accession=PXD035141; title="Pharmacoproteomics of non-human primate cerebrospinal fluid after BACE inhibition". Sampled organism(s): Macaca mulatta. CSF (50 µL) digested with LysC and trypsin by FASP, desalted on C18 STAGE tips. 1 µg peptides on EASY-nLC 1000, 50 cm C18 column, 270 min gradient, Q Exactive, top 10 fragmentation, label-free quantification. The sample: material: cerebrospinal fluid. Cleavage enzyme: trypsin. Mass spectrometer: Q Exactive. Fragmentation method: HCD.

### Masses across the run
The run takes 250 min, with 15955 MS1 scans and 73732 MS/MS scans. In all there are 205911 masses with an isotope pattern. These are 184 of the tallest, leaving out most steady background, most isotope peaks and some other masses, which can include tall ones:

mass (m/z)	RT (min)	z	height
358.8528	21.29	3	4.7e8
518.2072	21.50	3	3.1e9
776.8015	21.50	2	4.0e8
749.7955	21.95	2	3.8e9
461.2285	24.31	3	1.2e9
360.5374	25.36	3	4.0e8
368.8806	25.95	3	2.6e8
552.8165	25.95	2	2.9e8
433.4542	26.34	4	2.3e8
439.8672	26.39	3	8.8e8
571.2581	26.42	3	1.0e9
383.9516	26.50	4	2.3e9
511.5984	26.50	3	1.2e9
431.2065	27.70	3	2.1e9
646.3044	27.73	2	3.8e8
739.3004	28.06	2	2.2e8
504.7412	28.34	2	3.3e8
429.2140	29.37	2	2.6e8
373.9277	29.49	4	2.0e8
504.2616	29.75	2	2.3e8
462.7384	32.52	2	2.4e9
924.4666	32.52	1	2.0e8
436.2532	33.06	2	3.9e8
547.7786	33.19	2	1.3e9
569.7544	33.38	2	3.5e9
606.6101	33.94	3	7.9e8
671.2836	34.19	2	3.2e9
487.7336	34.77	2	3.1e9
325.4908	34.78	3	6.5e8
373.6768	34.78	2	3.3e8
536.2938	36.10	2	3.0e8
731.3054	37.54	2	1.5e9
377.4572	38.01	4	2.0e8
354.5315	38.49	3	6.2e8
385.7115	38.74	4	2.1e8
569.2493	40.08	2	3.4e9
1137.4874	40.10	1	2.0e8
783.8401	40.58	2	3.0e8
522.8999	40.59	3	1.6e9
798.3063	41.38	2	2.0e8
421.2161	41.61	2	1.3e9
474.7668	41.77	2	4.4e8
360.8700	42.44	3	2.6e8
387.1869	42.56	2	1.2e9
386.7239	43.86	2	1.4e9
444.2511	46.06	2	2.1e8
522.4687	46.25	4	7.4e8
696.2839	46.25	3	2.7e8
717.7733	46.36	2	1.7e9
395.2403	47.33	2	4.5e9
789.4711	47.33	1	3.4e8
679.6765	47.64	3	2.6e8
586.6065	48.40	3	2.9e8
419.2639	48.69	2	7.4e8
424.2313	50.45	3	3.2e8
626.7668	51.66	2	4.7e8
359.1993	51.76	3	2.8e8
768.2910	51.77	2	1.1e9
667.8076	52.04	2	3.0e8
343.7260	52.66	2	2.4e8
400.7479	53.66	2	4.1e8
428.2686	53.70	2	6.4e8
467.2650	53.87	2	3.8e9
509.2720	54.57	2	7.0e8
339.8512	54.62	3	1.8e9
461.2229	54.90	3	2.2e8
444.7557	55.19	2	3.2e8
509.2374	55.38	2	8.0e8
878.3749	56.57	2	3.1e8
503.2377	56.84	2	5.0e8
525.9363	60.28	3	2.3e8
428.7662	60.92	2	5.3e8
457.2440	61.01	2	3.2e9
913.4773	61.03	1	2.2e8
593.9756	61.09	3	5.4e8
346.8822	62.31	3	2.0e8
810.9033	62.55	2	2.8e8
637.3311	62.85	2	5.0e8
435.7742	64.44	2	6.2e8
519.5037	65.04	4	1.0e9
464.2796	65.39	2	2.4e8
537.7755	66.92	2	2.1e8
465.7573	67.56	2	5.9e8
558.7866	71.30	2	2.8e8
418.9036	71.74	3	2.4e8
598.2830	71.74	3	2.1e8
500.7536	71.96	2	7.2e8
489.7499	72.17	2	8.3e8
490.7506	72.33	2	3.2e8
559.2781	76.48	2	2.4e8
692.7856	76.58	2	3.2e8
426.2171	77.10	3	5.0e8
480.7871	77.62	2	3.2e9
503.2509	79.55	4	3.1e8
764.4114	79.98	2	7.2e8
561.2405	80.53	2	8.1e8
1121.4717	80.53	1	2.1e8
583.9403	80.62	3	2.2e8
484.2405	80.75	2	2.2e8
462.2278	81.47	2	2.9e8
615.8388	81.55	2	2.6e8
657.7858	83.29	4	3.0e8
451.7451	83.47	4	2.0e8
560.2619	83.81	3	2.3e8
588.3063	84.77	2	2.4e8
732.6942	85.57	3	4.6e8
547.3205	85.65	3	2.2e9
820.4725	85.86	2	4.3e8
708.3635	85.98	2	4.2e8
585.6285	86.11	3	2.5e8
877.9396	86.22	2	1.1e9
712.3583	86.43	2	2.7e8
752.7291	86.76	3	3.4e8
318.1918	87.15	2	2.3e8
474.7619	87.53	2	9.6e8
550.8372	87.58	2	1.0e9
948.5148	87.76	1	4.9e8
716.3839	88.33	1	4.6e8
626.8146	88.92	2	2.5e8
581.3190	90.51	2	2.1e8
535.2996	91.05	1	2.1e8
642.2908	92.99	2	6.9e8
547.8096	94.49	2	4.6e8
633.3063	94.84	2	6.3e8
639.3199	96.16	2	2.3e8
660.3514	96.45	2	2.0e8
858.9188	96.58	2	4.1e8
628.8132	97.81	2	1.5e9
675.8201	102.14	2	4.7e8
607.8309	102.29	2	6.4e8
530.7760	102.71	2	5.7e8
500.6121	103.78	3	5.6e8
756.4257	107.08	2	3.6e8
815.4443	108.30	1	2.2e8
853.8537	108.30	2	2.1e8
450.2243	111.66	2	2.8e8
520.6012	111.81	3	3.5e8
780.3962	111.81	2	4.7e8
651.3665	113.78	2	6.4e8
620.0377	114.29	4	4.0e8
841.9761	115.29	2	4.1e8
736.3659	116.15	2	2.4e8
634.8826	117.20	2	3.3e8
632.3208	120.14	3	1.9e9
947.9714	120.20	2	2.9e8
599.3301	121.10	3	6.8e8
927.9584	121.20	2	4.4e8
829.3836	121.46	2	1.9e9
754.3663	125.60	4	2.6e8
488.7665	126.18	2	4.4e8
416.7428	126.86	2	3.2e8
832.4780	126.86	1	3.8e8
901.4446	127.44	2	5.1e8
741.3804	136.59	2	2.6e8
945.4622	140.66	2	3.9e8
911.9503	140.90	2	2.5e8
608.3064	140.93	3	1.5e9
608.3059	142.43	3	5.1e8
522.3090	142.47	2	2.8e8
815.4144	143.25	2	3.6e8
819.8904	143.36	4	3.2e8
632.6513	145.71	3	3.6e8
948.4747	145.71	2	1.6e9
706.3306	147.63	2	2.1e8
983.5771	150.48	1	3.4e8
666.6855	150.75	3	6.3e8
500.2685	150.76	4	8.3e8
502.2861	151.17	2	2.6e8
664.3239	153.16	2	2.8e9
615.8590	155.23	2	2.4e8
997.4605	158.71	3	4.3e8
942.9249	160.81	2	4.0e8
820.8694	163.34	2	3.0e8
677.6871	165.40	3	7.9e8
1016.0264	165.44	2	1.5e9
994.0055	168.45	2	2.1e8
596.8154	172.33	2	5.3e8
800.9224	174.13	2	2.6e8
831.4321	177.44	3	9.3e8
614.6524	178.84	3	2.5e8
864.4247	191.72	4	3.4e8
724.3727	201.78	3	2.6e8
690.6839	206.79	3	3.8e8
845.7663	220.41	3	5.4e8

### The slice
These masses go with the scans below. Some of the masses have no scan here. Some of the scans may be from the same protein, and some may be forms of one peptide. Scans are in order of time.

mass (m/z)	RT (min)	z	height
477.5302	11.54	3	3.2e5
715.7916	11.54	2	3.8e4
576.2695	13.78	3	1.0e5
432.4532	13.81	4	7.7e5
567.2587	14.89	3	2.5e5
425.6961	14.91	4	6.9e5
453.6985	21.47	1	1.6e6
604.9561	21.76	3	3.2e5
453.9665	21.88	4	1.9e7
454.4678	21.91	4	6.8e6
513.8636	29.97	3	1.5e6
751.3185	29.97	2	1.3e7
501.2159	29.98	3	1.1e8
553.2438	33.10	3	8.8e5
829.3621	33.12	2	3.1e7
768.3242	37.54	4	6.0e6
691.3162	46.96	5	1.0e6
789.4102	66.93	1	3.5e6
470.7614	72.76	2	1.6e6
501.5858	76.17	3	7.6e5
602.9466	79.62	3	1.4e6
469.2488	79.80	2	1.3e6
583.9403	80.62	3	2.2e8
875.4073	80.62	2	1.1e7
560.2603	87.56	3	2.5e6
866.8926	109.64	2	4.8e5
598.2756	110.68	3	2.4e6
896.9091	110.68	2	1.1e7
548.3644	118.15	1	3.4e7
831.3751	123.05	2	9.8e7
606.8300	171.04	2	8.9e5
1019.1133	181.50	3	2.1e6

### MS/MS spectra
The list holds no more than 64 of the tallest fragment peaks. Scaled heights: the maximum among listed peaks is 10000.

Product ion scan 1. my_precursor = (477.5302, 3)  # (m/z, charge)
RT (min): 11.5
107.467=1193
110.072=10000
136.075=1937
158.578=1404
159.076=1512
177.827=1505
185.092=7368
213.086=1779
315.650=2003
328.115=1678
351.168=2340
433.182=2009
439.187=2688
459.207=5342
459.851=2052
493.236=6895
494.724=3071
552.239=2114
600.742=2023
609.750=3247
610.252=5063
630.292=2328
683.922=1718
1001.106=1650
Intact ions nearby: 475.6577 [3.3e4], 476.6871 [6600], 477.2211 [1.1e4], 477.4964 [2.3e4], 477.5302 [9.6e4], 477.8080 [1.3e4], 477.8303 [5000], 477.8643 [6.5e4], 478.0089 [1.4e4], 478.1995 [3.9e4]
Explained peaks: 493.236 y5, 630.292 y6, 315.650 y6²⁺, 351.168 y7²⁺, 459.207 y9²⁺, 494.724 y10²⁺, 552.239 y11²⁺, 609.750 y12²⁺, 439.187 y13³⁺, 213.086 b2, 328.115 b3, 600.742 y12-H2O²⁺, 185.092 a2, 159.076 int. AS, 110.072 immonium H
Plausible peptides:
- DPDDASEAHGSSSR - very strong
From: Secretogranin-1 (CHGB, A0A5F8A667)

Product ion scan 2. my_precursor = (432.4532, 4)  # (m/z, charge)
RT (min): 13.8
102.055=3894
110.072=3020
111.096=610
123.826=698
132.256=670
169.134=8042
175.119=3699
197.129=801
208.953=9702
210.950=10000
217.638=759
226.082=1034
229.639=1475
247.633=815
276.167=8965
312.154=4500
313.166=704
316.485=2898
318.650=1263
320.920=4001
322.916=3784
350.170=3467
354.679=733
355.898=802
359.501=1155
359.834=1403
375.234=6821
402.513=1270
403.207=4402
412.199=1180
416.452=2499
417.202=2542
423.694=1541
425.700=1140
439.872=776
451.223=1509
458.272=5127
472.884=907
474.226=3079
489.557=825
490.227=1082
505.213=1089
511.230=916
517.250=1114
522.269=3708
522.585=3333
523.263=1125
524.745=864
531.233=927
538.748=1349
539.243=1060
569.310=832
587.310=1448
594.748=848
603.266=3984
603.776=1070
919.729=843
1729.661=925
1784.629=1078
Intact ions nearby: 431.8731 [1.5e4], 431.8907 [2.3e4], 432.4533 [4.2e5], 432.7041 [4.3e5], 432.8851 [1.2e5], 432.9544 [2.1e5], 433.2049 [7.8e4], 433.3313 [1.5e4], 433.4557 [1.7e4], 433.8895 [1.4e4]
Explained peaks: 175.119 y1, 276.167 y2, 375.234 y3, 522.269 y4, 197.129 b2, 312.154 b3, 417.202 b7²⁺, 474.226 b8²⁺, 316.485 b8³⁺, 538.748 b9²⁺, 359.501 b9³⁺, 603.266 b10²⁺, 402.513 b10³⁺, 458.272 y4-CH4SO, 587.310 y5-CH4SO, 594.748 b10-NH3²⁺, 169.134 a2, 416.452 parent-CH4SO⁴⁺, 102.055 immonium E, 110.072 immonium H, 359.834 b9³⁺+i
Plausible peptides:
- PVDNRNHNEEM[Oxidation]VTR - very strong
From: Secretogranin-1 (CHGB, A0A5F8A667)

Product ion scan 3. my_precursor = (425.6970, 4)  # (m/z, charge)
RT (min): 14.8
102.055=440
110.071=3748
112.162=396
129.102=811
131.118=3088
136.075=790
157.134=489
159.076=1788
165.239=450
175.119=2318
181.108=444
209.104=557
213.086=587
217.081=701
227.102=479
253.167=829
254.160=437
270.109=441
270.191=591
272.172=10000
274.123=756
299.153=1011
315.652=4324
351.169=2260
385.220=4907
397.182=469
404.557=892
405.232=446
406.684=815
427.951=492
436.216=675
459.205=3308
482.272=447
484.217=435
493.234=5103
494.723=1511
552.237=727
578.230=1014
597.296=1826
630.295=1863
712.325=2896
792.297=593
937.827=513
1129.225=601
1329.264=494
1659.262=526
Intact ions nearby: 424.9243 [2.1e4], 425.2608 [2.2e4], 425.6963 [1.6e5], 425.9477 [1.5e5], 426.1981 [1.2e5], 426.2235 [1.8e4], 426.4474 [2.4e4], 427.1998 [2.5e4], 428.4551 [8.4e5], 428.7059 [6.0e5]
Compared with scan 1, the neutral mass is about 269.19 Da heavier. Shared peaks include that scan's y5, y6, y6²⁺, y7²⁺, y9²⁺, y10²⁺ and y11²⁺. Moved by the same mass: scan 1's b2 to 482.272 (b4 here), b3 to 597.296 (b5 here).
Explained peaks: 175.119 y1, 436.216 y4, 493.234 y5, 630.295 y6, 315.652 y6²⁺, 351.169 y7²⁺, 459.205 y9²⁺, 494.723 y10²⁺, 552.237 y11²⁺, 270.191 b2, 385.220 b3, 482.272 b4, 597.296 b5, 299.153 b5²⁺, 712.325 b6, 406.684 y8-H2O²⁺, 253.167 b2-NH3, 159.076 int. AS, 181.108 int. AH-CO, 209.104 int. AH, 213.086 int. DP, 217.081 int. SE, 484.217 int. RDPD, 102.055 immonium E, 110.071 immonium H
Plausible peptides:
- LRDPDDASEAHGSSSR - very strong
From: Secretogranin-1 (CHGB, A0A5F8A667)

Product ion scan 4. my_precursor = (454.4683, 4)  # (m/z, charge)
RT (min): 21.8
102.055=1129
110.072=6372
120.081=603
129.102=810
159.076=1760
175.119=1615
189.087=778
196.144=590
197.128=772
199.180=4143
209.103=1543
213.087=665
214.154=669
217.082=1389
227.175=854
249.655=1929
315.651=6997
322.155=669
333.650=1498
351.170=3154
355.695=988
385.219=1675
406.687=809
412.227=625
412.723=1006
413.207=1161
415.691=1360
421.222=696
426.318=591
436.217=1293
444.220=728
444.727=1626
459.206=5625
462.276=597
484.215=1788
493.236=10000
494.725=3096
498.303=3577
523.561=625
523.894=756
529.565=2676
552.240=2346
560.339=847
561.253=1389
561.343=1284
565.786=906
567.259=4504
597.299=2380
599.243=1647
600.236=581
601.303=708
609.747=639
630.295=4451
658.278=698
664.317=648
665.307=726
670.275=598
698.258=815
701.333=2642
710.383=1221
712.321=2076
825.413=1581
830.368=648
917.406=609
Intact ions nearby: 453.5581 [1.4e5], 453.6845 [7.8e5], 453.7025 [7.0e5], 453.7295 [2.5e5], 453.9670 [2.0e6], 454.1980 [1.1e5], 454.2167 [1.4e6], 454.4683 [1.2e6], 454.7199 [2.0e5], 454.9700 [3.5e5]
Explained peaks: 175.119 y1, 436.217 y4, 493.236 y5, 630.295 y6, 315.651 y6²⁺, 701.333 y7, 351.170 y7²⁺, 830.368 y8, 415.691 y8²⁺, 917.406 y9, 459.206 y9²⁺, 494.725 y10²⁺, 552.240 y11²⁺, 609.747 y12²⁺, 658.278 y13²⁺, 529.565 y15³⁺, 567.259 y16³⁺, 227.175 b2, 498.303 b4, 249.655 b4²⁺, 710.383 b6, 355.695 b6²⁺, 825.413 b7, 413.207 b7²⁺, 406.687 y8-H2O²⁺, 199.180 a2, 159.076 int. AS, 189.087 int. SE-CO, 209.103 int. AH, 213.087 int. DP, 217.082 int. SE, 385.219 int. LRD, 484.215 int. RDPD, 102.055 immonium E, 110.072 immonium H
Plausible peptides:
- LLRDPDDASEAHGSSSR with an M+2 precursor - very strong
From: Secretogranin-1 (CHGB, A0A5F8A667)

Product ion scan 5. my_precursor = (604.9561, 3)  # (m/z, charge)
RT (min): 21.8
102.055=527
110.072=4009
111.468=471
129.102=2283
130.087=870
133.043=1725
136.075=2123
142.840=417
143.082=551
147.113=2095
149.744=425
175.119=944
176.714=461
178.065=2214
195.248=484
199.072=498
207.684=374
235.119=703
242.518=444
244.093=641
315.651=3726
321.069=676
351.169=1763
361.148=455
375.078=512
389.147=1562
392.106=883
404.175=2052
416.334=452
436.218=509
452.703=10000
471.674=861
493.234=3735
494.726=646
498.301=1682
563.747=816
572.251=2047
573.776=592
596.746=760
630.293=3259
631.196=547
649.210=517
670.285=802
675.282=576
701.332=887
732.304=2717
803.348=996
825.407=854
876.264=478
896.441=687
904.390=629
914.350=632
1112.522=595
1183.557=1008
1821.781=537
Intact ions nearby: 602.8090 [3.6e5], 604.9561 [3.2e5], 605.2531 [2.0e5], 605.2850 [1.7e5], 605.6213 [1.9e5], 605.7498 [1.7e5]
Against scan 3, this peptide measures about 113.09 Da heavier. The peaks in common include that scan's y1, y4, y5, y6, y6²⁺, y7²⁺ and y10²⁺. Shifted by that mass: that scan's b3 to 498.301 (b4 here), b6 to 825.407 (b7 here).
Explained peaks: 175.119 y1, 436.218 y4, 493.234 y5, 630.293 y6, 315.651 y6²⁺, 701.332 y7, 351.169 y7²⁺, 494.726 y10²⁺, 498.301 b4, 825.407 b7, 896.441 b8, 1112.522 b10, 1183.557 b11, 102.055 immonium E, 110.072 immonium H
Plausible peptides:
- LLRDPDDASEAHGSSSR - very strong
From: Secretogranin-1 (CHGB, A0A5F8A667)

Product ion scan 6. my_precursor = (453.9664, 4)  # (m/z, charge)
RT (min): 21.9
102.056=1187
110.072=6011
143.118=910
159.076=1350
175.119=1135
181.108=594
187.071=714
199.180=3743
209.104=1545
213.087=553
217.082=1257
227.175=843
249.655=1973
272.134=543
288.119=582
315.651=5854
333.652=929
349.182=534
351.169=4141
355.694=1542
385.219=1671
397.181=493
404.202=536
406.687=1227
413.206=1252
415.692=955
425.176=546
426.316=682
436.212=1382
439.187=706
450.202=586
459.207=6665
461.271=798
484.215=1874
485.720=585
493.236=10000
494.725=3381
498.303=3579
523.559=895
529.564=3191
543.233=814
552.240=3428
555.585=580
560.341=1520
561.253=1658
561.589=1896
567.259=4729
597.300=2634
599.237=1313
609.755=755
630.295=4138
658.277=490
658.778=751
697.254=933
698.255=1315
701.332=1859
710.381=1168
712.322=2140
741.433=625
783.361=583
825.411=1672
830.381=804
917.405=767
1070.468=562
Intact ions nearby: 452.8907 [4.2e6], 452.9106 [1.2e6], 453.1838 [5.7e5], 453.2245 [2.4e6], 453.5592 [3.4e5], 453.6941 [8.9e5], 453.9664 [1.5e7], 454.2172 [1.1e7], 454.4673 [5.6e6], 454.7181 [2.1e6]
Same neutral mass as scan 5, at another charge and at about the same time. Recurring here: scan 5's y1, y4, y5, y6, y6²⁺, y7, y7²⁺ and y10²⁺.
Explained peaks: 175.119 y1, 349.182 y3, 436.212 y4, 493.236 y5, 630.295 y6, 315.651 y6²⁺, 701.332 y7, 351.169 y7²⁺, 830.381 y8, 415.692 y8²⁺, 917.405 y9, 459.207 y9²⁺, 494.725 y10²⁺, 552.240 y11²⁺, 609.755 y12²⁺, 658.277 y13²⁺, 439.187 y13³⁺, 529.564 y15³⁺, 567.259 y16³⁺, 227.175 b2, 498.303 b4, 249.655 b4²⁺, 710.381 b6, 355.694 b6²⁺, 825.411 b7, 413.206 b7²⁺, 406.687 y8-H2O²⁺, 450.202 y9-H2O²⁺, 485.720 y10-H2O²⁺, 543.233 y11-H2O²⁺, 404.202 b7-H2O²⁺, 199.180 a2, 159.076 int. AS, 181.108 int. AH-CO, 187.071 int. DA, 209.104 int. AH, 213.087 int. DP, 217.082 int. SE, 272.134 int. RD, 288.119 int. ASE, 385.219 int. LRD, 425.176 int. SEAH, 484.215 int. RDPD, 102.056 immonium E, 110.072 immonium H, 658.778 y13²⁺+i
Plausible peptides:
- LLRDPDDASEAHGSSSR - very strong
From: Secretogranin-1 (CHGB, A0A5F8A667)

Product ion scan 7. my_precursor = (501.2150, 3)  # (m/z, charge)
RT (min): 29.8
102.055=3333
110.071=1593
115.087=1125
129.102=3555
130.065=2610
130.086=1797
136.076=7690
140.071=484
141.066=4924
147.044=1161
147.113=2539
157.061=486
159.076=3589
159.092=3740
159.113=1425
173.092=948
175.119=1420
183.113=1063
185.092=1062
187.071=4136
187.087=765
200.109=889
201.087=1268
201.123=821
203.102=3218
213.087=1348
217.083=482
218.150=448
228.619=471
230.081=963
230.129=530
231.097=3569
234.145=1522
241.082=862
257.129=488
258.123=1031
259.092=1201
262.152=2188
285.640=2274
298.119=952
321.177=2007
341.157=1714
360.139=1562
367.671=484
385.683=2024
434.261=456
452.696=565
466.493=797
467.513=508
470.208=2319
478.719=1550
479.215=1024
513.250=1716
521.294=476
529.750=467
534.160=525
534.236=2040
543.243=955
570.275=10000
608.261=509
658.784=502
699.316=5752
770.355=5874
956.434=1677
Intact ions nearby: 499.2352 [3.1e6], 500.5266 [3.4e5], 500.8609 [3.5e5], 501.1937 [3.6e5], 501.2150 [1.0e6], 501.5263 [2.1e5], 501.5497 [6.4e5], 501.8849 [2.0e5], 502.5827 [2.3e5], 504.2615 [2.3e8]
Explained peaks: 175.119 y1, 262.152 y2, 200.109 y3²⁺, 228.619 y4²⁺, 513.250 y5, 257.129 y5²⁺, 570.275 y6, 285.640 y6²⁺, 699.316 y7, 770.355 y8, 385.683 y8²⁺, 956.434 y9, 478.719 y9²⁺, 543.243 y10²⁺, 187.071 b2, 341.157 y7-H2O²⁺, 470.208 y9-NH3²⁺, 534.236 y10-H2O²⁺, 159.076 a2, 173.092 int. AE-CO, 201.087 int. AE, 203.102 int. TE-CO, 213.087 int. TE-H2O, 217.083 int. DT, 230.129 int. WA-CO, 231.097 int. TE, 241.082 int. EE-H2O, 258.123 int. WA, 259.092 int. EE, 360.139 int. TEE, 102.055 immonium E, 110.071 immonium H, 159.092 immonium W
Plausible peptides:
- ADTEEWAEGGGHSR - very strong
From: Secretogranin-1 (CHGB, A0A5F8A667)

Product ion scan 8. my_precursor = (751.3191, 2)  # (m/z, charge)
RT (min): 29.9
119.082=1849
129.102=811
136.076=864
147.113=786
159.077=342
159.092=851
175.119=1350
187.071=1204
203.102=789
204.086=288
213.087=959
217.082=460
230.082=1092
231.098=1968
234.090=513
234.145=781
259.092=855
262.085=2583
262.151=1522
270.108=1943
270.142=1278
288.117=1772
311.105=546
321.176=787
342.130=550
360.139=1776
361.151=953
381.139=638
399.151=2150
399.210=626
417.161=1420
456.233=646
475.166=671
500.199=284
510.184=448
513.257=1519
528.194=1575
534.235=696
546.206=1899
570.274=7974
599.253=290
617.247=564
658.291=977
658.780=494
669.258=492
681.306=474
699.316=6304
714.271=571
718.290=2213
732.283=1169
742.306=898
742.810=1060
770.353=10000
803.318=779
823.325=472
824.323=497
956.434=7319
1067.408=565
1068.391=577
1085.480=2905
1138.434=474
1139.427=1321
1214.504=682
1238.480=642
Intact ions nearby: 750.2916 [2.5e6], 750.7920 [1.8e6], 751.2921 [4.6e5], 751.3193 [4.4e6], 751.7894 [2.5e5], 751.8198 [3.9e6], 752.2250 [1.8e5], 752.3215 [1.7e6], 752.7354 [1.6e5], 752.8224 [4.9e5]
Same neutral mass as scan 7, at another charge and at about the same time. Recurring here: scan 7's b2, y1, y2, y5, y6, y7, y8 and y9.
Explained peaks: 175.119 y1, 262.151 y2, 399.210 y3, 456.233 y4, 513.257 y5, 570.274 y6, 699.316 y7, 770.353 y8, 956.434 y9, 1085.480 y10, 658.291 y12²⁺, 187.071 b2, 288.117 b3, 417.161 b4, 546.206 b5, 732.283 b6, 803.318 b7, 681.306 y7-H2O, 534.235 y10-H2O²⁺, 599.253 y11-NH3²⁺, 270.108 b3-H2O, 399.151 b4-H2O, 528.194 b5-H2O, 714.271 b6-H2O, 159.077 a2, 742.306 parent-H2O²⁺, 742.810 parent-NH3²⁺, 203.102 int. TE-CO, 213.087 int. TE-H2O, 217.082 int. DT, 231.098 int. TE, 259.092 int. EE, 342.130 int. TEE-H2O, 360.139 int. TEE, 475.166 int. DTEE, 159.092 immonium W
Plausible peptides:
- ADTEEWAEGGGHSR - very strong
From: Secretogranin-1 (CHGB, A0A5F8A667)

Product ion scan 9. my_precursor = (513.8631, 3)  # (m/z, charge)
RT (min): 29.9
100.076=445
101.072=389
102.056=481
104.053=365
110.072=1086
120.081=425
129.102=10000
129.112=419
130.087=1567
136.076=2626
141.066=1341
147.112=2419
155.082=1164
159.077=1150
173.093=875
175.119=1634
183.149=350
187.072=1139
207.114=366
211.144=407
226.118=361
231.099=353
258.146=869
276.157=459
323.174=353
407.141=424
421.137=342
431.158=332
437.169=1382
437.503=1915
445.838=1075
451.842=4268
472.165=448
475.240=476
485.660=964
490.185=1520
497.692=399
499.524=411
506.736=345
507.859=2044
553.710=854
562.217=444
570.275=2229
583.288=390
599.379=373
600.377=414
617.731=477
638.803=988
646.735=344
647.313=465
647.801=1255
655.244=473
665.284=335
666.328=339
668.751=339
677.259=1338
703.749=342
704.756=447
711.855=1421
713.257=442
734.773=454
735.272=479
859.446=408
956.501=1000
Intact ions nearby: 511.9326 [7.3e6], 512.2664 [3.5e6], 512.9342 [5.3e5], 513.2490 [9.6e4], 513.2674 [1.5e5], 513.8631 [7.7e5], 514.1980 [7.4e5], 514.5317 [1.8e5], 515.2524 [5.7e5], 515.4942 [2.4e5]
Explained peaks: 175.119 y1, 570.275 y6, 497.692 y9²⁺, 562.217 y10²⁺, 677.259 y12²⁺, 451.842 y12³⁺, 734.773 y13²⁺, 490.185 y13³⁺, 187.072 b2, 617.731 y11-H2O²⁺, 668.751 y12-NH3²⁺, 159.077 a2, 507.859 parent-H2O³⁺, 102.056 immonium E, 110.072 immonium H, 129.112 immonium R, 735.272 y13²⁺+i
Plausible peptides:
- ADTEEWAEGGGHSR with a calcium ion in place of two protons (+37.947 Da) (unlocalised) - weak
From: Secretogranin-1 (CHGB, A0A5F8A667), if the peptide is right

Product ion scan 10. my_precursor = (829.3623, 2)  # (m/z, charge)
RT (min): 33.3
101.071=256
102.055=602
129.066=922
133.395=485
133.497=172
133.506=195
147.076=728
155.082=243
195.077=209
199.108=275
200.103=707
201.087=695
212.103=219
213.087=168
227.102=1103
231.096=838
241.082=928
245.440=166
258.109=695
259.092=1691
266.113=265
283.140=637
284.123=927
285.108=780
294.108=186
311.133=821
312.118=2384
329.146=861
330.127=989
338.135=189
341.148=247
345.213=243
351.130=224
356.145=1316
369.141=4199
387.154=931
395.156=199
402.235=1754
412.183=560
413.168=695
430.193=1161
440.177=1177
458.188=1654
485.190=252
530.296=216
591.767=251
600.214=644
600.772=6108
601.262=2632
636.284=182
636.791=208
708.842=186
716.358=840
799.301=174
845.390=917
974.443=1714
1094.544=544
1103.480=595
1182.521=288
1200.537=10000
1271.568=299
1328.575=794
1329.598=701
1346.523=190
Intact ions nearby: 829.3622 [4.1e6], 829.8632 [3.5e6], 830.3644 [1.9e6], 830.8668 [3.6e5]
Explained peaks: 345.213 y3, 402.235 y4, 530.296 y5, 716.358 y7, 845.390 y8, 974.443 y9, 1103.480 y10, 1200.537 y11, 600.772 y11²⁺, 1271.568 y12, 636.284 y12²⁺, 1328.575 y13, 259.092 b2, 330.127 b3, 387.154 b4, 458.188 b5, 1182.521 y11-H2O, 591.767 y11-H2O²⁺, 241.082 b2-H2O, 312.118 b3-H2O, 369.141 b4-H2O, 440.177 b5-H2O, 102.055 a1, 231.096 a2, 430.193 a5, 129.066 int. AG, 155.082 int. GP, 199.108 int. PT, 200.103 int. AQ, 201.087 int. EA, 227.102 int. PE, 258.109 int. EAG, 283.140 int. QGP, 329.146 int. EAGA, 338.135 int. PEE-H2O, 356.145 int. PEE, 485.190 int. PEEE, 600.214 int. PEEED, 101.071 immonium Q, 636.791 y12²⁺+i
Plausible peptides:
- EEAGAPEEEDAQGPTK - very strong
From: Secretogranin-1 (CHGB, A0A5F8A667)

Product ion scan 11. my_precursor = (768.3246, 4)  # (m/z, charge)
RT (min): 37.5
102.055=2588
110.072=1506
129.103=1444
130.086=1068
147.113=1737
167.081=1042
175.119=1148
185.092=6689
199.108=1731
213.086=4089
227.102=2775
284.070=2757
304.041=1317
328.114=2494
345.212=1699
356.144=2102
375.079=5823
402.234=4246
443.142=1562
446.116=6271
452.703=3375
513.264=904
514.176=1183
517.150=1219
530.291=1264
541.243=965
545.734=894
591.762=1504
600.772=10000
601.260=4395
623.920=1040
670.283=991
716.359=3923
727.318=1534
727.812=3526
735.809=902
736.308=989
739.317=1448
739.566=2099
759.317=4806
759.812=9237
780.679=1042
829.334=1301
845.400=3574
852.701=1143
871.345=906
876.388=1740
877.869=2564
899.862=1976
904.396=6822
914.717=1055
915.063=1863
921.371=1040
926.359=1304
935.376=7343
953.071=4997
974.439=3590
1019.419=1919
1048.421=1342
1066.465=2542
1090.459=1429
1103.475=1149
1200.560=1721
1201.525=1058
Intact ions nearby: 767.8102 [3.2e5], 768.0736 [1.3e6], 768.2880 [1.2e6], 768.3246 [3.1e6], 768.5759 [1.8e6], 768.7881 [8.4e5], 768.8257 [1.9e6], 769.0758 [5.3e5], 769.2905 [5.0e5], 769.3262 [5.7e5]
Explained peaks: 147.113 y1, 345.212 y3, 402.234 y4, 530.291 y5, 716.359 y7, 845.400 y8, 974.439 y9, 1103.475 y10, 600.772 y11²⁺, 1066.465 y21²⁺, 780.679 y23³⁺, 852.701 y25³⁺, 876.388 y26³⁺, 914.717 y27³⁺, 953.071 y28³⁺, 739.317 y29⁴⁺, 213.086 b2, 328.114 b3, 443.142 b4, 514.176 b5, 871.345 b17²⁺, 899.862 b18²⁺, 935.376 b19²⁺, 623.920 b19³⁺, 1048.421 b21²⁺, 129.103 y1-H2O, 130.086 y1-NH3, 513.264 y5-NH3, 591.762 y11-H2O²⁺, 926.359 b19-H2O²⁺, 185.092 a2, 199.108 int. PT, 227.102 int. PE, 356.144 int. PEE, 102.055 immonium E, 110.072 immonium H, 739.566 y29⁴⁺+i
Plausible peptides:
- DPDDASEAHGSSSREEAGAPEEEDAQGPTK with an M+1 precursor - very strong
From: Secretogranin-1 (CHGB, A0A5F8A667)

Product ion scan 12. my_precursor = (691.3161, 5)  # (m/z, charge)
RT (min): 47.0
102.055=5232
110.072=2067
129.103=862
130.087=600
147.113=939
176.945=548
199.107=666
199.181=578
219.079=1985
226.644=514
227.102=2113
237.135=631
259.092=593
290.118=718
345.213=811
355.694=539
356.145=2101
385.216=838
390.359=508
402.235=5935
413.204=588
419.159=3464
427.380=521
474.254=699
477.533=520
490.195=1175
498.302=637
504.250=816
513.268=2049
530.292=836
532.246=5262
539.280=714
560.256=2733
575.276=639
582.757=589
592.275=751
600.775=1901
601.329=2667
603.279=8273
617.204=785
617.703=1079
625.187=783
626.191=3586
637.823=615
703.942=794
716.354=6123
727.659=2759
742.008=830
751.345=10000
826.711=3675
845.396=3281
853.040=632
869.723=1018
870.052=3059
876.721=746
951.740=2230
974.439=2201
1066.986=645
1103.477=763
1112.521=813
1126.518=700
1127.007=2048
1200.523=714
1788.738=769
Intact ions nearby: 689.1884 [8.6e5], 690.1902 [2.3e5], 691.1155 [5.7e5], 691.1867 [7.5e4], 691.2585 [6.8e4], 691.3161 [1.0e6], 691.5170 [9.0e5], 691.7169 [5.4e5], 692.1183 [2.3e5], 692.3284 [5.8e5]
Explained peaks: 147.113 y1, 345.213 y3, 402.235 y4, 530.292 y5, 601.329 y6, 716.354 y7, 845.396 y8, 974.439 y9, 1103.477 y10, 1200.523 y11, 600.775 y11²⁺, 498.302 b4, 355.694 b6²⁺, 413.204 b7²⁺, 1112.521 b10, 592.275 b11²⁺, 727.659 b21³⁺, 1126.518 b22²⁺, 751.345 b22³⁺, 826.711 b24³⁺, 869.723 b25³⁺, 129.103 y1-H2O, 130.087 y1-NH3, 385.216 y4-NH3, 513.268 y5-NH3, 199.181 a2, 199.107 int. PT, 227.102 int. PE, 259.092 int. EE, 356.145 int. PEE, 102.055 immonium E, 110.072 immonium H, 870.052 b25³⁺+i
Plausible peptides:
- LLRDPDDASEAHGSSSREEAGAPEEEDAQGPTK with an M+1 precursor - very strong
From: Secretogranin-1 (CHGB, A0A5F8A667)

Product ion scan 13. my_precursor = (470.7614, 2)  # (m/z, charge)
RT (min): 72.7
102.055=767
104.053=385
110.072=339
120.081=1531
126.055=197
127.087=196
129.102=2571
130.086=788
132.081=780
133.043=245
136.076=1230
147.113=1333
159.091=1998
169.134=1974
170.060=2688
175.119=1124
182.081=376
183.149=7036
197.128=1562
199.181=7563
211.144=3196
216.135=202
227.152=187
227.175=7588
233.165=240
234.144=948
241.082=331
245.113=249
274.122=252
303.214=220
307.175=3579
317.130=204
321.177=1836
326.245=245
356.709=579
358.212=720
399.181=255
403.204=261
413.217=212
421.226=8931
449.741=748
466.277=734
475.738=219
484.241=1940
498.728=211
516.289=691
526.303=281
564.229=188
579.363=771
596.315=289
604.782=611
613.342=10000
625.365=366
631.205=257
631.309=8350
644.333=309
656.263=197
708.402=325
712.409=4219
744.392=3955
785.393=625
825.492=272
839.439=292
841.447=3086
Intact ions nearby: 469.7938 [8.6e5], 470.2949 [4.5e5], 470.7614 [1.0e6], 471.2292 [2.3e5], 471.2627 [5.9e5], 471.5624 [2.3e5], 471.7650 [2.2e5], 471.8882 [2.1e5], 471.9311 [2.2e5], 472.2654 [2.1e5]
Explained peaks: 147.113 y1, 234.144 y2, 321.177 y3, 484.241 y4, 631.309 y5, 744.392 y6, 841.447 y7, 421.226 y7²⁺, 197.128 b2, 129.102 y1-H2O, 130.086 y1-NH3, 216.135 y2-H2O, 169.134 a2, 358.212 int. PIF, 120.081 immonium F, 136.076 immonium Y
Plausible peptides:
- VPIFYSSK - very strong
From: Complement component C6 (C6, F7HG52)

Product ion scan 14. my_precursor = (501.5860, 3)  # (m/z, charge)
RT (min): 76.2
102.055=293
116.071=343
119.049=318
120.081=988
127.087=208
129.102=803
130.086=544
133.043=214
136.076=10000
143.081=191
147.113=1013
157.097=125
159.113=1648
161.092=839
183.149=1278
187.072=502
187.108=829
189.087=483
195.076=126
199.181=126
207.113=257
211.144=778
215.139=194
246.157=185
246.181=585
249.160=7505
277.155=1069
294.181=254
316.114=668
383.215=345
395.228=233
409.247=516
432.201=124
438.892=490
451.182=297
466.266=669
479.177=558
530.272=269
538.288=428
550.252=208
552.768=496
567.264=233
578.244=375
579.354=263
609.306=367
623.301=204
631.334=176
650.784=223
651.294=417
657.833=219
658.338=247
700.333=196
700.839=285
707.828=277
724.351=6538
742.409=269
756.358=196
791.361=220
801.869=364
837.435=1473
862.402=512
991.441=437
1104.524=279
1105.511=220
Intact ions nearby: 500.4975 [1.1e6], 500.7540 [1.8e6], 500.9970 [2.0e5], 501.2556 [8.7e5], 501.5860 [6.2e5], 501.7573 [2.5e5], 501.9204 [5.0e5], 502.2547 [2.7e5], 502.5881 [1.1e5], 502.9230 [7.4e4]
Explained peaks: 246.157 y2, 383.215 y3, 631.334 y5, 791.361 y6, 862.402 y7, 991.441 y8, 1104.524 y9, 552.768 y9²⁺, 609.306 y10²⁺, 657.833 y11²⁺, 438.892 y11³⁺, 189.087 b2, 161.092 a2, 102.055 immonium E, 120.081 immonium F, 133.043 immonium C(cam), 658.338 y11²⁺+i
Plausible peptides:
- TSPLLEAC[Carbamidomethyl]TFHRA - strong
From: Serotransferrin (TF, F7DHR8)

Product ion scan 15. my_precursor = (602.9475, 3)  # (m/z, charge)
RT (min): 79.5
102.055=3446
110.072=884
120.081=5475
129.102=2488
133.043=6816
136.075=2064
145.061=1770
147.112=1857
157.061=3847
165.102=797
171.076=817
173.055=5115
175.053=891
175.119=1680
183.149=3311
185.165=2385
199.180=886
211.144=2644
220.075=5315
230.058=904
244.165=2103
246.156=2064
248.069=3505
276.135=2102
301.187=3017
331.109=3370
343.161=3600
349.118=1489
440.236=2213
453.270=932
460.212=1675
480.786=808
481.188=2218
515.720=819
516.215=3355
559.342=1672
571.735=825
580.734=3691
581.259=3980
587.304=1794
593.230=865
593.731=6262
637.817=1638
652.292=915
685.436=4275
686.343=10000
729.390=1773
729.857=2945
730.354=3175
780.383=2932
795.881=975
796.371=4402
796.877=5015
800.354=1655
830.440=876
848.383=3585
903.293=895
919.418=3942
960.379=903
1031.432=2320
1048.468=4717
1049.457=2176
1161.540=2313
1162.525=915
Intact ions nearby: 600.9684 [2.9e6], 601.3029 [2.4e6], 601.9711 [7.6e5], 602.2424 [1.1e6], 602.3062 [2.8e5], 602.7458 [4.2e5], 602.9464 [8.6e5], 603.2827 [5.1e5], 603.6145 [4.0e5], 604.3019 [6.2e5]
Explained peaks: 246.156 y2, 440.236 y3, 587.304 y4, 848.383 y6, 919.418 y7, 460.212 y7²⁺, 1048.468 y8, 1161.540 y9, 637.817 y10²⁺, 686.343 y11²⁺, 729.857 y12²⁺, 780.383 y13²⁺, 248.069 b2, 349.118 b3, 1031.432 y8-NH3, 516.215 y8-NH3²⁺, 230.058 b2-H2O, 331.109 b3-H2O, 133.043 a1, 220.075 a2, 183.149 int. PL-CO, 211.144 int. PL, 453.270 int. PLLE, 102.055 immonium E, 110.072 immonium H, 120.081 immonium F, 730.354 y12²⁺+i
Plausible peptides:
- C[Carbamidomethyl]STSPLLEAC[Carbamidomethyl]TFH[Carbamidomethyl]RA - strong
From: Serotransferrin (TF, F7DHR8)

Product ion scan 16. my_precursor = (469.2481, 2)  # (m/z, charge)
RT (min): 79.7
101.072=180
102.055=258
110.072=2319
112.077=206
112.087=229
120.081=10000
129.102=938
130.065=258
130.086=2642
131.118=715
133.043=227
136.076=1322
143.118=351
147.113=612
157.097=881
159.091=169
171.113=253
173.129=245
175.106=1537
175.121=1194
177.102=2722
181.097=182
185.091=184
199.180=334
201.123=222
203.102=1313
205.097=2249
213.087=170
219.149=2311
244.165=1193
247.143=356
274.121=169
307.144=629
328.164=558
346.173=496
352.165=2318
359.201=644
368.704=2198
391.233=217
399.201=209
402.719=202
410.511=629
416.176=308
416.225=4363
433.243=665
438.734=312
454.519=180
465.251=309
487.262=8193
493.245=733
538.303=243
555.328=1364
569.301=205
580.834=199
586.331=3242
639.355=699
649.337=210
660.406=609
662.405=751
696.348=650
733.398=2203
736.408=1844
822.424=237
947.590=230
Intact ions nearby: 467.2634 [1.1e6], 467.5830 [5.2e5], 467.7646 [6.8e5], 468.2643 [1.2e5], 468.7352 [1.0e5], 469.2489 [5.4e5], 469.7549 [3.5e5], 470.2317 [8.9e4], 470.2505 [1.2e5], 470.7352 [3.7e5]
Explained peaks: 175.121 y1, 359.201 y3, 416.225 y4, 487.262 y5, 586.331 y6, 733.398 y7, 205.097 b2, 352.165 b3, 399.201 y4-NH3, 569.301 y6-NH3, 177.102 a2, 143.118 int. VA-CO, 157.097 int. PS-CO, 171.113 int. VA, 185.091 int. PS, 219.149 int. FV-CO, 247.143 int. FV, 465.251 int. FFVA, 112.087 immonium R-NH3, 120.081 immonium F
Plausible peptides:
- GFFVAGPSR - very strong
From: Complement component C6 (C6, F7HG52)

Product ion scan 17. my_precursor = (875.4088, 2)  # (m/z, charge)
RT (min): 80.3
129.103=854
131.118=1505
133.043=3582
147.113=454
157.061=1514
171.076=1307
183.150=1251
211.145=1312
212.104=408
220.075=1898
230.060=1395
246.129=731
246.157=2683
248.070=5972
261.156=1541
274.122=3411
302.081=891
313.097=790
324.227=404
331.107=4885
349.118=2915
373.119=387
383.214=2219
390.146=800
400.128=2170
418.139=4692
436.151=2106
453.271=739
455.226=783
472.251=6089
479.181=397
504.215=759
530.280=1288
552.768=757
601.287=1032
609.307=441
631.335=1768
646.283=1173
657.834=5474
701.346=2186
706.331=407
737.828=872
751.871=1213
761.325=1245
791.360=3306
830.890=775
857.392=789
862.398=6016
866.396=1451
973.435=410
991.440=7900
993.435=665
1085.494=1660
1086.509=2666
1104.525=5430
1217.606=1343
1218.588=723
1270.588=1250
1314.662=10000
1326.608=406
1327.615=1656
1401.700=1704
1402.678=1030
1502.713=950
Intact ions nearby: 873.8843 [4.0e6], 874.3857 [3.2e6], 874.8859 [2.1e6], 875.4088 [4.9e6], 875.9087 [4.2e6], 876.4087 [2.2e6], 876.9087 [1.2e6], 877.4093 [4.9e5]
Relative to scan 15, the neutral mass is about 57.02 Da lighter. Shared peaks include scan 15's b2, b3 and y2. Shifted by that mass: that scan's y3 to 383.214, y4 to 530.280, y6 to 791.360, y7 to 862.398, y8 to 991.440.
Explained peaks: 246.157 y2, 383.214 y3, 530.280 y4, 631.335 y5, 791.360 y6, 862.398 y7, 991.440 y8, 1104.525 y9, 552.768 y9²⁺, 1217.606 y10, 609.307 y10²⁺, 1314.662 y11, 657.834 y11²⁺, 1401.700 y12, 701.346 y12²⁺, 1502.713 y13, 751.871 y13²⁺, 248.070 b2, 349.118 b3, 436.151 b4, 646.283 b6, 830.890 b14²⁺, 973.435 y8-H2O, 1086.509 y9-H2O, 230.060 b2-H2O, 331.107 b3-H2O, 418.139 b4-H2O, 133.043 a1, 220.075 a2, 866.396 parent-H2O²⁺, 183.150 int. PL-CO, 211.145 int. PL, 324.227 int. PLL, 453.271 int. PLLE
Plausible peptides:
- C[Carbamidomethyl]STSPLLEAC[Carbamidomethyl]TFHRA - very strong
From: Serotransferrin (TF, F7DHR8)

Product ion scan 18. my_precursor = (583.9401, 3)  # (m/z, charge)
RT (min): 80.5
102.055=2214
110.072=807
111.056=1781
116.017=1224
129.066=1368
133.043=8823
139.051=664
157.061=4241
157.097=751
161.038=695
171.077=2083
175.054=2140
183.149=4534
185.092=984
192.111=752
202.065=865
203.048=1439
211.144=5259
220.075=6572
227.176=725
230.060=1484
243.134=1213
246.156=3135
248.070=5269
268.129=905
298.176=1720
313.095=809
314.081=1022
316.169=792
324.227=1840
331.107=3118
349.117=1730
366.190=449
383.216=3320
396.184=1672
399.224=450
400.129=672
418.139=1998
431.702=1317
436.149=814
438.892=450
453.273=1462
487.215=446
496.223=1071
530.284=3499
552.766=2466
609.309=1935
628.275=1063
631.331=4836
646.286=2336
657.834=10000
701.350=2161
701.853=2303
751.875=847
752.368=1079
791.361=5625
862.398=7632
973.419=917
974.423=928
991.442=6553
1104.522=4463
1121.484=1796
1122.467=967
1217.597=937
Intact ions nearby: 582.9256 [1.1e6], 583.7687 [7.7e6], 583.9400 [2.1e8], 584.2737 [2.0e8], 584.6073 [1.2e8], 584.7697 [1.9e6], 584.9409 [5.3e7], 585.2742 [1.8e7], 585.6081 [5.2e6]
The same neutral mass as scan 17, at another charge and at about the same time. Recurring here: scan 17's y8, y9, y9²⁺, y10, y10²⁺, y11²⁺, y12²⁺ and y13²⁺.
Explained peaks: 246.156 y2, 383.216 y3, 192.111 y3²⁺, 530.284 y4, 631.331 y5, 316.169 y5²⁺, 791.361 y6, 396.184 y6²⁺, 862.398 y7, 431.702 y7²⁺, 991.442 y8, 496.223 y8²⁺, 1104.522 y9, 552.766 y9²⁺, 1217.597 y10, 609.309 y10²⁺, 657.834 y11²⁺, 701.350 y12²⁺, 751.875 y13²⁺, 248.070 b2, 349.117 b3, 436.149 b4, 646.286 b6, 366.190 y3-NH3, 974.423 y8-NH3, 487.215 y8-H2O²⁺, 230.060 b2-H2O, 331.107 b3-H2O, 418.139 b4-H2O, 628.275 b6-H2O, 133.043 a1, 220.075 a2, 157.097 int. SP-CO, 183.149 int. PL-CO, 185.092 int. SP, 211.144 int. PL, 227.176 int. LL, 243.134 int. LE, 298.176 int. SPL, 324.227 int. PLL, 399.224 int. TSPL, 453.273 int. PLLE, 102.055 immonium E, 110.072 immonium H, 701.853 y12²⁺+i
Plausible peptides:
- C[Carbamidomethyl]STSPLLEAC[Carbamidomethyl]TFHRA - very strong
From: Serotransferrin (TF, F7DHR8)

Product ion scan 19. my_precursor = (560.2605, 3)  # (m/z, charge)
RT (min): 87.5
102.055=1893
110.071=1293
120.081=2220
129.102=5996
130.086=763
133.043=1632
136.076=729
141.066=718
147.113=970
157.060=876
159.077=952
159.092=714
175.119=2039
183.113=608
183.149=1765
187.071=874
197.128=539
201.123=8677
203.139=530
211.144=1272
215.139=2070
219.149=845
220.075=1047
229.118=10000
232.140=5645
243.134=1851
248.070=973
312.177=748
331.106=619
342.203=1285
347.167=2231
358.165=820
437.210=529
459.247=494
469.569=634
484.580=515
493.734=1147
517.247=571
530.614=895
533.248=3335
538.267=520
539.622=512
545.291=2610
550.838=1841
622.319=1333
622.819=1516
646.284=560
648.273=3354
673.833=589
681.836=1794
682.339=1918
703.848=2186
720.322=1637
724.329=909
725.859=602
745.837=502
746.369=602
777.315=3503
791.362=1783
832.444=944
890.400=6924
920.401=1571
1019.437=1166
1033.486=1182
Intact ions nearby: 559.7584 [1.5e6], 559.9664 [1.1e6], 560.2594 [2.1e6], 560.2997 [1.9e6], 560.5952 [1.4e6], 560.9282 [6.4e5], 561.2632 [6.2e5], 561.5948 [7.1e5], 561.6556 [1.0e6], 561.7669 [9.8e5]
Against scan 18, this peptide measures about 71.04 Da lighter. Shared peaks include scan 18's b2 and b6. Shifted by that mass: scan 18's y2 to 175.119 (y1 here), y3 to 312.177 (y2 here), y4 to 459.247 (y3 here), y6 to 720.322 (y5 here), y7 to 791.362 (y6 here).
Explained peaks: 175.119 y1, 312.177 y2, 459.247 y3, 720.322 y5, 791.362 y6, 920.401 y7, 1033.486 y8, 517.247 y8²⁺, 622.319 y10²⁺, 248.070 b2, 646.284 b6, 331.106 b3-H2O, 133.043 a1, 220.075 a2, 102.055 immonium E, 110.071 immonium H, 120.081 immonium F, 622.819 y10²⁺+i
Plausible peptides:
- C[Carbamidomethyl]STSPLLEAC[Carbamidomethyl]TFHR - very strong
From: Serotransferrin (TF, F7DHR8)

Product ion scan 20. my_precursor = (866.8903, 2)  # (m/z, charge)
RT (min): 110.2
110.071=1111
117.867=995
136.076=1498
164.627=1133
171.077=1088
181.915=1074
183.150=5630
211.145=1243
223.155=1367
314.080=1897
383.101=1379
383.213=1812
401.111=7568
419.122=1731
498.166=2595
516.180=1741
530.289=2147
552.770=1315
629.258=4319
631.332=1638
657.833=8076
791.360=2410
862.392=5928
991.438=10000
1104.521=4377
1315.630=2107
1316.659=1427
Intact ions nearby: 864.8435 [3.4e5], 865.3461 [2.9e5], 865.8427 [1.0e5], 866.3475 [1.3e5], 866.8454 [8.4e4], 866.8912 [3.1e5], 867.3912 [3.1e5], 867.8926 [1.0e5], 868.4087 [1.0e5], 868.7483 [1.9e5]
Relative to scan 18, the neutral mass is about 17.03 Da lighter. Recurring here: that scan's y4, y5, y6, y7, y8, y9, y9²⁺ and y11²⁺. Moved by the same mass: scan 18's b4 to 419.122, b6 to 629.258.
Explained peaks: 383.213 y3, 530.289 y4, 631.332 y5, 791.360 y6, 862.392 y7, 991.438 y8, 1104.521 y9, 552.770 y9²⁺, 657.833 y11²⁺, 419.122 b4, 516.180 b5, 629.258 b6, 314.080 b3-H2O, 401.111 b4-H2O, 498.166 b5-H2O, 183.150 int. PL-CO, 211.145 int. PL, 110.071 immonium H
Plausible peptides:
- C[Pyro-carbamidomethyl]STSPLLEAC[Carbamidomethyl]TFHRA - moderate
From: Serotransferrin (TF, F7DHR8), if the peptide is right

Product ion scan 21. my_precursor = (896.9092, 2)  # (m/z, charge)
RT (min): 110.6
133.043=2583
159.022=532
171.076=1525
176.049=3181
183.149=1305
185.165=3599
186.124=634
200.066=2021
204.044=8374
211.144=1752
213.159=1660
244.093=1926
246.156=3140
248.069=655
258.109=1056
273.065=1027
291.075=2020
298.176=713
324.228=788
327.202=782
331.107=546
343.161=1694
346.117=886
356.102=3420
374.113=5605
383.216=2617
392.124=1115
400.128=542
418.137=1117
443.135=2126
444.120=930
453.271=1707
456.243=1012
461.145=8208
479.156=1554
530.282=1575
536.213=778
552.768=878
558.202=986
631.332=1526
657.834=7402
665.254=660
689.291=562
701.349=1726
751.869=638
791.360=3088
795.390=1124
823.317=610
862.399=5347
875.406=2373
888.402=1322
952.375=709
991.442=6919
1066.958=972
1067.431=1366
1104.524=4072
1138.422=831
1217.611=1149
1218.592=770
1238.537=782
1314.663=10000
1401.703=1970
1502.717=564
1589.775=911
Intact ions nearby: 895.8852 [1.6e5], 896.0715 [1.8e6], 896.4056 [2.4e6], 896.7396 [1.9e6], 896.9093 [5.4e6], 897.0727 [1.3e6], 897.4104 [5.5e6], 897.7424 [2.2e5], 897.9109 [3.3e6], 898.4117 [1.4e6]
Against scan 17, the neutral mass is about 43.00 Da heavier. The peaks in common include scan 17's y9, y9²⁺, y10, y11, y11²⁺, y12, y12²⁺ and y13²⁺. Shifted by that mass: that scan's b2 to 291.075, b3 to 392.124, b4 to 479.156, b6 to 689.291.
Explained peaks: 246.156 y2, 383.216 y3, 530.282 y4, 631.332 y5, 791.360 y6, 862.399 y7, 991.442 y8, 1104.524 y9, 552.768 y9²⁺, 1217.611 y10, 1314.663 y11, 657.834 y11²⁺, 1401.703 y12, 701.349 y12²⁺, 751.869 y13²⁺, 1589.775 y14, 795.390 y14²⁺, 204.044 b1, 291.075 b2, 392.124 b3, 479.156 b4, 689.291 b6, 273.065 b2-H2O, 374.113 b3-H2O, 461.145 b4-H2O, 558.202 b5-H2O, 176.049 a1, 888.402 parent-NH3²⁺, 183.149 int. PL-CO, 211.144 int. PL, 298.176 int. SPL, 324.228 int. PLL, 453.271 int. PLLE, 133.043 immonium C(cam)
Plausible peptides:
- [Carbamyl]-C[Carbamidomethyl]STSPLLEAC[Carbamidomethyl]TFHRA - strong
From: Serotransferrin (TF, F7DHR8)

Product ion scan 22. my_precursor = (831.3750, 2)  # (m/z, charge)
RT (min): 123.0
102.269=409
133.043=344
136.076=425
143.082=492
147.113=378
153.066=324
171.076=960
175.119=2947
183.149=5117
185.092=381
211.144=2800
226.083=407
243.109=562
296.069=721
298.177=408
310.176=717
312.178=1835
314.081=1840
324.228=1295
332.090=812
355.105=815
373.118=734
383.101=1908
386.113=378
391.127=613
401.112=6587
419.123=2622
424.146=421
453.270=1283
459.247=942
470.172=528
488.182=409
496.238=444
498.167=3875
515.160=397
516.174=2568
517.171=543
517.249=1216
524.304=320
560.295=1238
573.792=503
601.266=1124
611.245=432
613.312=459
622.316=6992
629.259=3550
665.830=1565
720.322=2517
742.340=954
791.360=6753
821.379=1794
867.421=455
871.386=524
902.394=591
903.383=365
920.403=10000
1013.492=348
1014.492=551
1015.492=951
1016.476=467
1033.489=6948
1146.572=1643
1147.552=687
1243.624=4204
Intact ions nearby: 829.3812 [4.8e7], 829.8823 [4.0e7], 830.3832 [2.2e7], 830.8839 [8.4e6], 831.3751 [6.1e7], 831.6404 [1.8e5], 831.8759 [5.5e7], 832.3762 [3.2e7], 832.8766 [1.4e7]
Against scan 19, this peptide measures about 17.02 Da lighter. The peaks in common include scan 19's y2, y3, y5, y6, y7, y8, y8²⁺ and y10²⁺. Shifted by that mass: that scan's b6 to 629.259.
Explained peaks: 175.119 y1, 312.178 y2, 459.247 y3, 560.295 y4, 720.322 y5, 791.360 y6, 920.403 y7, 1033.489 y8, 517.249 y8²⁺, 1146.572 y9, 573.792 y9²⁺, 1243.624 y10, 622.316 y10²⁺, 665.830 y11²⁺, 332.090 b3, 419.123 b4, 516.174 b5, 629.259 b6, 742.340 b7, 871.386 b8, 902.394 y7-H2O, 903.383 y7-NH3, 613.312 y10-H2O²⁺, 314.081 b3-H2O, 401.112 b4-H2O, 498.167 b5-H2O, 611.245 b6-H2O, 391.127 a4, 488.182 a5, 601.266 a6, 183.149 int. PL-CO, 185.092 int. SP, 211.144 int. PL, 298.177 int. SPL, 324.228 int. PLL, 453.270 int. PLLE, 524.304 int. PLLEA, 133.043 immonium C(cam)
Plausible peptides:
- C[Pyro-carbamidomethyl]STSPLLEAC[Carbamidomethyl]TFHR - moderate
From: Serotransferrin (TF, F7DHR8), if the peptide is right

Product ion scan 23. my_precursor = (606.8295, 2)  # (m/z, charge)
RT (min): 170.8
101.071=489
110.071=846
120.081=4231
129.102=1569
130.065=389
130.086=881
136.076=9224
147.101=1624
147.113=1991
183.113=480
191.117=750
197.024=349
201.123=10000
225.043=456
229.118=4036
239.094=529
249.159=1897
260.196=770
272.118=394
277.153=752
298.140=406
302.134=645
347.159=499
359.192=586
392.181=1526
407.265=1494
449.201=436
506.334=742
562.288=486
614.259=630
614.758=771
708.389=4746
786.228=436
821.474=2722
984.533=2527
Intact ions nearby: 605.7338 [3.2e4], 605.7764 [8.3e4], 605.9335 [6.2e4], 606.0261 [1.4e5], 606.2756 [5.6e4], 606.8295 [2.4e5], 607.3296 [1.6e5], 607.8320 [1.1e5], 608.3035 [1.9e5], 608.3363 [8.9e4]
Explained peaks: 147.113 y1, 260.196 y2, 407.265 y3, 506.334 y4, 708.389 y6, 821.474 y7, 984.533 y8, 229.118 b2, 392.181 b3, 129.102 y1-H2O, 130.086 y1-NH3, 201.123 a2, 249.159 int. LY-CO, 277.153 int. LY, 302.134 int. SDV, 449.201 int. SDVF, 120.081 immonium F, 136.076 immonium Y
Plausible peptides:
- DLYLSDVFLK - very strong
From: Complement component C6 (C6, F7HG52)

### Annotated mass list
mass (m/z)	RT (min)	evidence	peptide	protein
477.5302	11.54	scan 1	DPDDASEAHGSSSR	CHGB
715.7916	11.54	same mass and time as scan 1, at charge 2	DPDDASEAHGSSSR	CHGB
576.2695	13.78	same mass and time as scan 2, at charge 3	PVDNRNHNEEM[Oxidation]VTR	CHGB
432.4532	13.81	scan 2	PVDNRNHNEEM[Oxidation]VTR	CHGB
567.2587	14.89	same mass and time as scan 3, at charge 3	LRDPDDASEAHGSSSR	CHGB
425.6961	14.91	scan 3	LRDPDDASEAHGSSSR	CHGB
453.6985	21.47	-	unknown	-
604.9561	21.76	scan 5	LLRDPDDASEAHGSSSR	CHGB
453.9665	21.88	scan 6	LLRDPDDASEAHGSSSR	CHGB
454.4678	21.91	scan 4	LLRDPDDASEAHGSSSR with an M+2 precursor	CHGB
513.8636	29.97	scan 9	ADTEEWAEGGGHSR, carrying a calcium ion in place of two protons (+37.947 Da) at an undetermined site (only a guess)	CHGB, if the peptide is right
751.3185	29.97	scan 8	ADTEEWAEGGGHSR	CHGB
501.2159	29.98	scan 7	ADTEEWAEGGGHSR	CHGB
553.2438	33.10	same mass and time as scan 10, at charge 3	EEAGAPEEEDAQGPTK	CHGB
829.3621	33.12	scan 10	EEAGAPEEEDAQGPTK	CHGB
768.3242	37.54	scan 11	DPDDASEAHGSSSREEAGAPEEEDAQGPTK with an M+1 precursor	CHGB
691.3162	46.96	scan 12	LLRDPDDASEAHGSSSREEAGAPEEEDAQGPTK with an M+1 precursor	CHGB
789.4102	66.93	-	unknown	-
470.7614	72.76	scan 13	VPIFYSSK	Complement component C6 (F7HG52)
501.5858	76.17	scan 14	TSPLLEAC[Carbamidomethyl]TFHRA	Serotransferrin (F7DHR8)
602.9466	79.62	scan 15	C[Carbamidomethyl]STSPLLEAC[Carbamidomethyl]TFH[Carbamidomethyl]RA	Serotransferrin (F7DHR8)
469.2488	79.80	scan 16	GFFVAGPSR	Complement component C6 (F7HG52)
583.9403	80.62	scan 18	C[Carbamidomethyl]STSPLLEAC[Carbamidomethyl]TFHRA	Serotransferrin (F7DHR8)
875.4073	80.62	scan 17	C[Carbamidomethyl]STSPLLEAC[Carbamidomethyl]TFHRA	Serotransferrin (F7DHR8)
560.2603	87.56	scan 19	C[Carbamidomethyl]STSPLLEAC[Carbamidomethyl]TFHR	Serotransferrin (F7DHR8)
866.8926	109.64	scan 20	C[Pyro-carbamidomethyl]STSPLLEAC[Carbamidomethyl]TFHRA (uncertain)	Serotransferrin (F7DHR8), if the peptide is right
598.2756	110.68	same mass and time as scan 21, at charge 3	[Carbamyl]-C[Carbamidomethyl]STSPLLEAC[Carbamidomethyl]TFHRA	Serotransferrin (F7DHR8)
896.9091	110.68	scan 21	[Carbamyl]-C[Carbamidomethyl]STSPLLEAC[Carbamidomethyl]TFHRA	Serotransferrin (F7DHR8)
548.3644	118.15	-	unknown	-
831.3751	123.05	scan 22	C[Pyro-carbamidomethyl]STSPLLEAC[Carbamidomethyl]TFHR (uncertain)	Serotransferrin (F7DHR8), if the peptide is right
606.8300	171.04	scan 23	DLYLSDVFLK	Complement component C6 (F7HG52)
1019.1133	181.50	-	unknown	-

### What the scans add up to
- Scans 1, 2, 3, 4, 5, 6, 7, 8, 10, 11 and 12: 8 peptides of Secretogranin-1 (CHGB, A0A5F8A667). These scans cover residues 75-88 and 138-184 of its 730 residues. Scan 9 may belong here too.
- Scans 13, 16 and 23: 3 peptides of Complement component C6 (C6, F7HG52). These scans cover residues 309-316, 359-368 and 763-771 of its 962 residues.
- Scans 14, 15, 17, 18, 19 and 21: 3 peptides of Serotransferrin (TF, F7DHR8). These scans cover residues 684-698 of its 698 residues. Scans 20 and 22 may belong here too.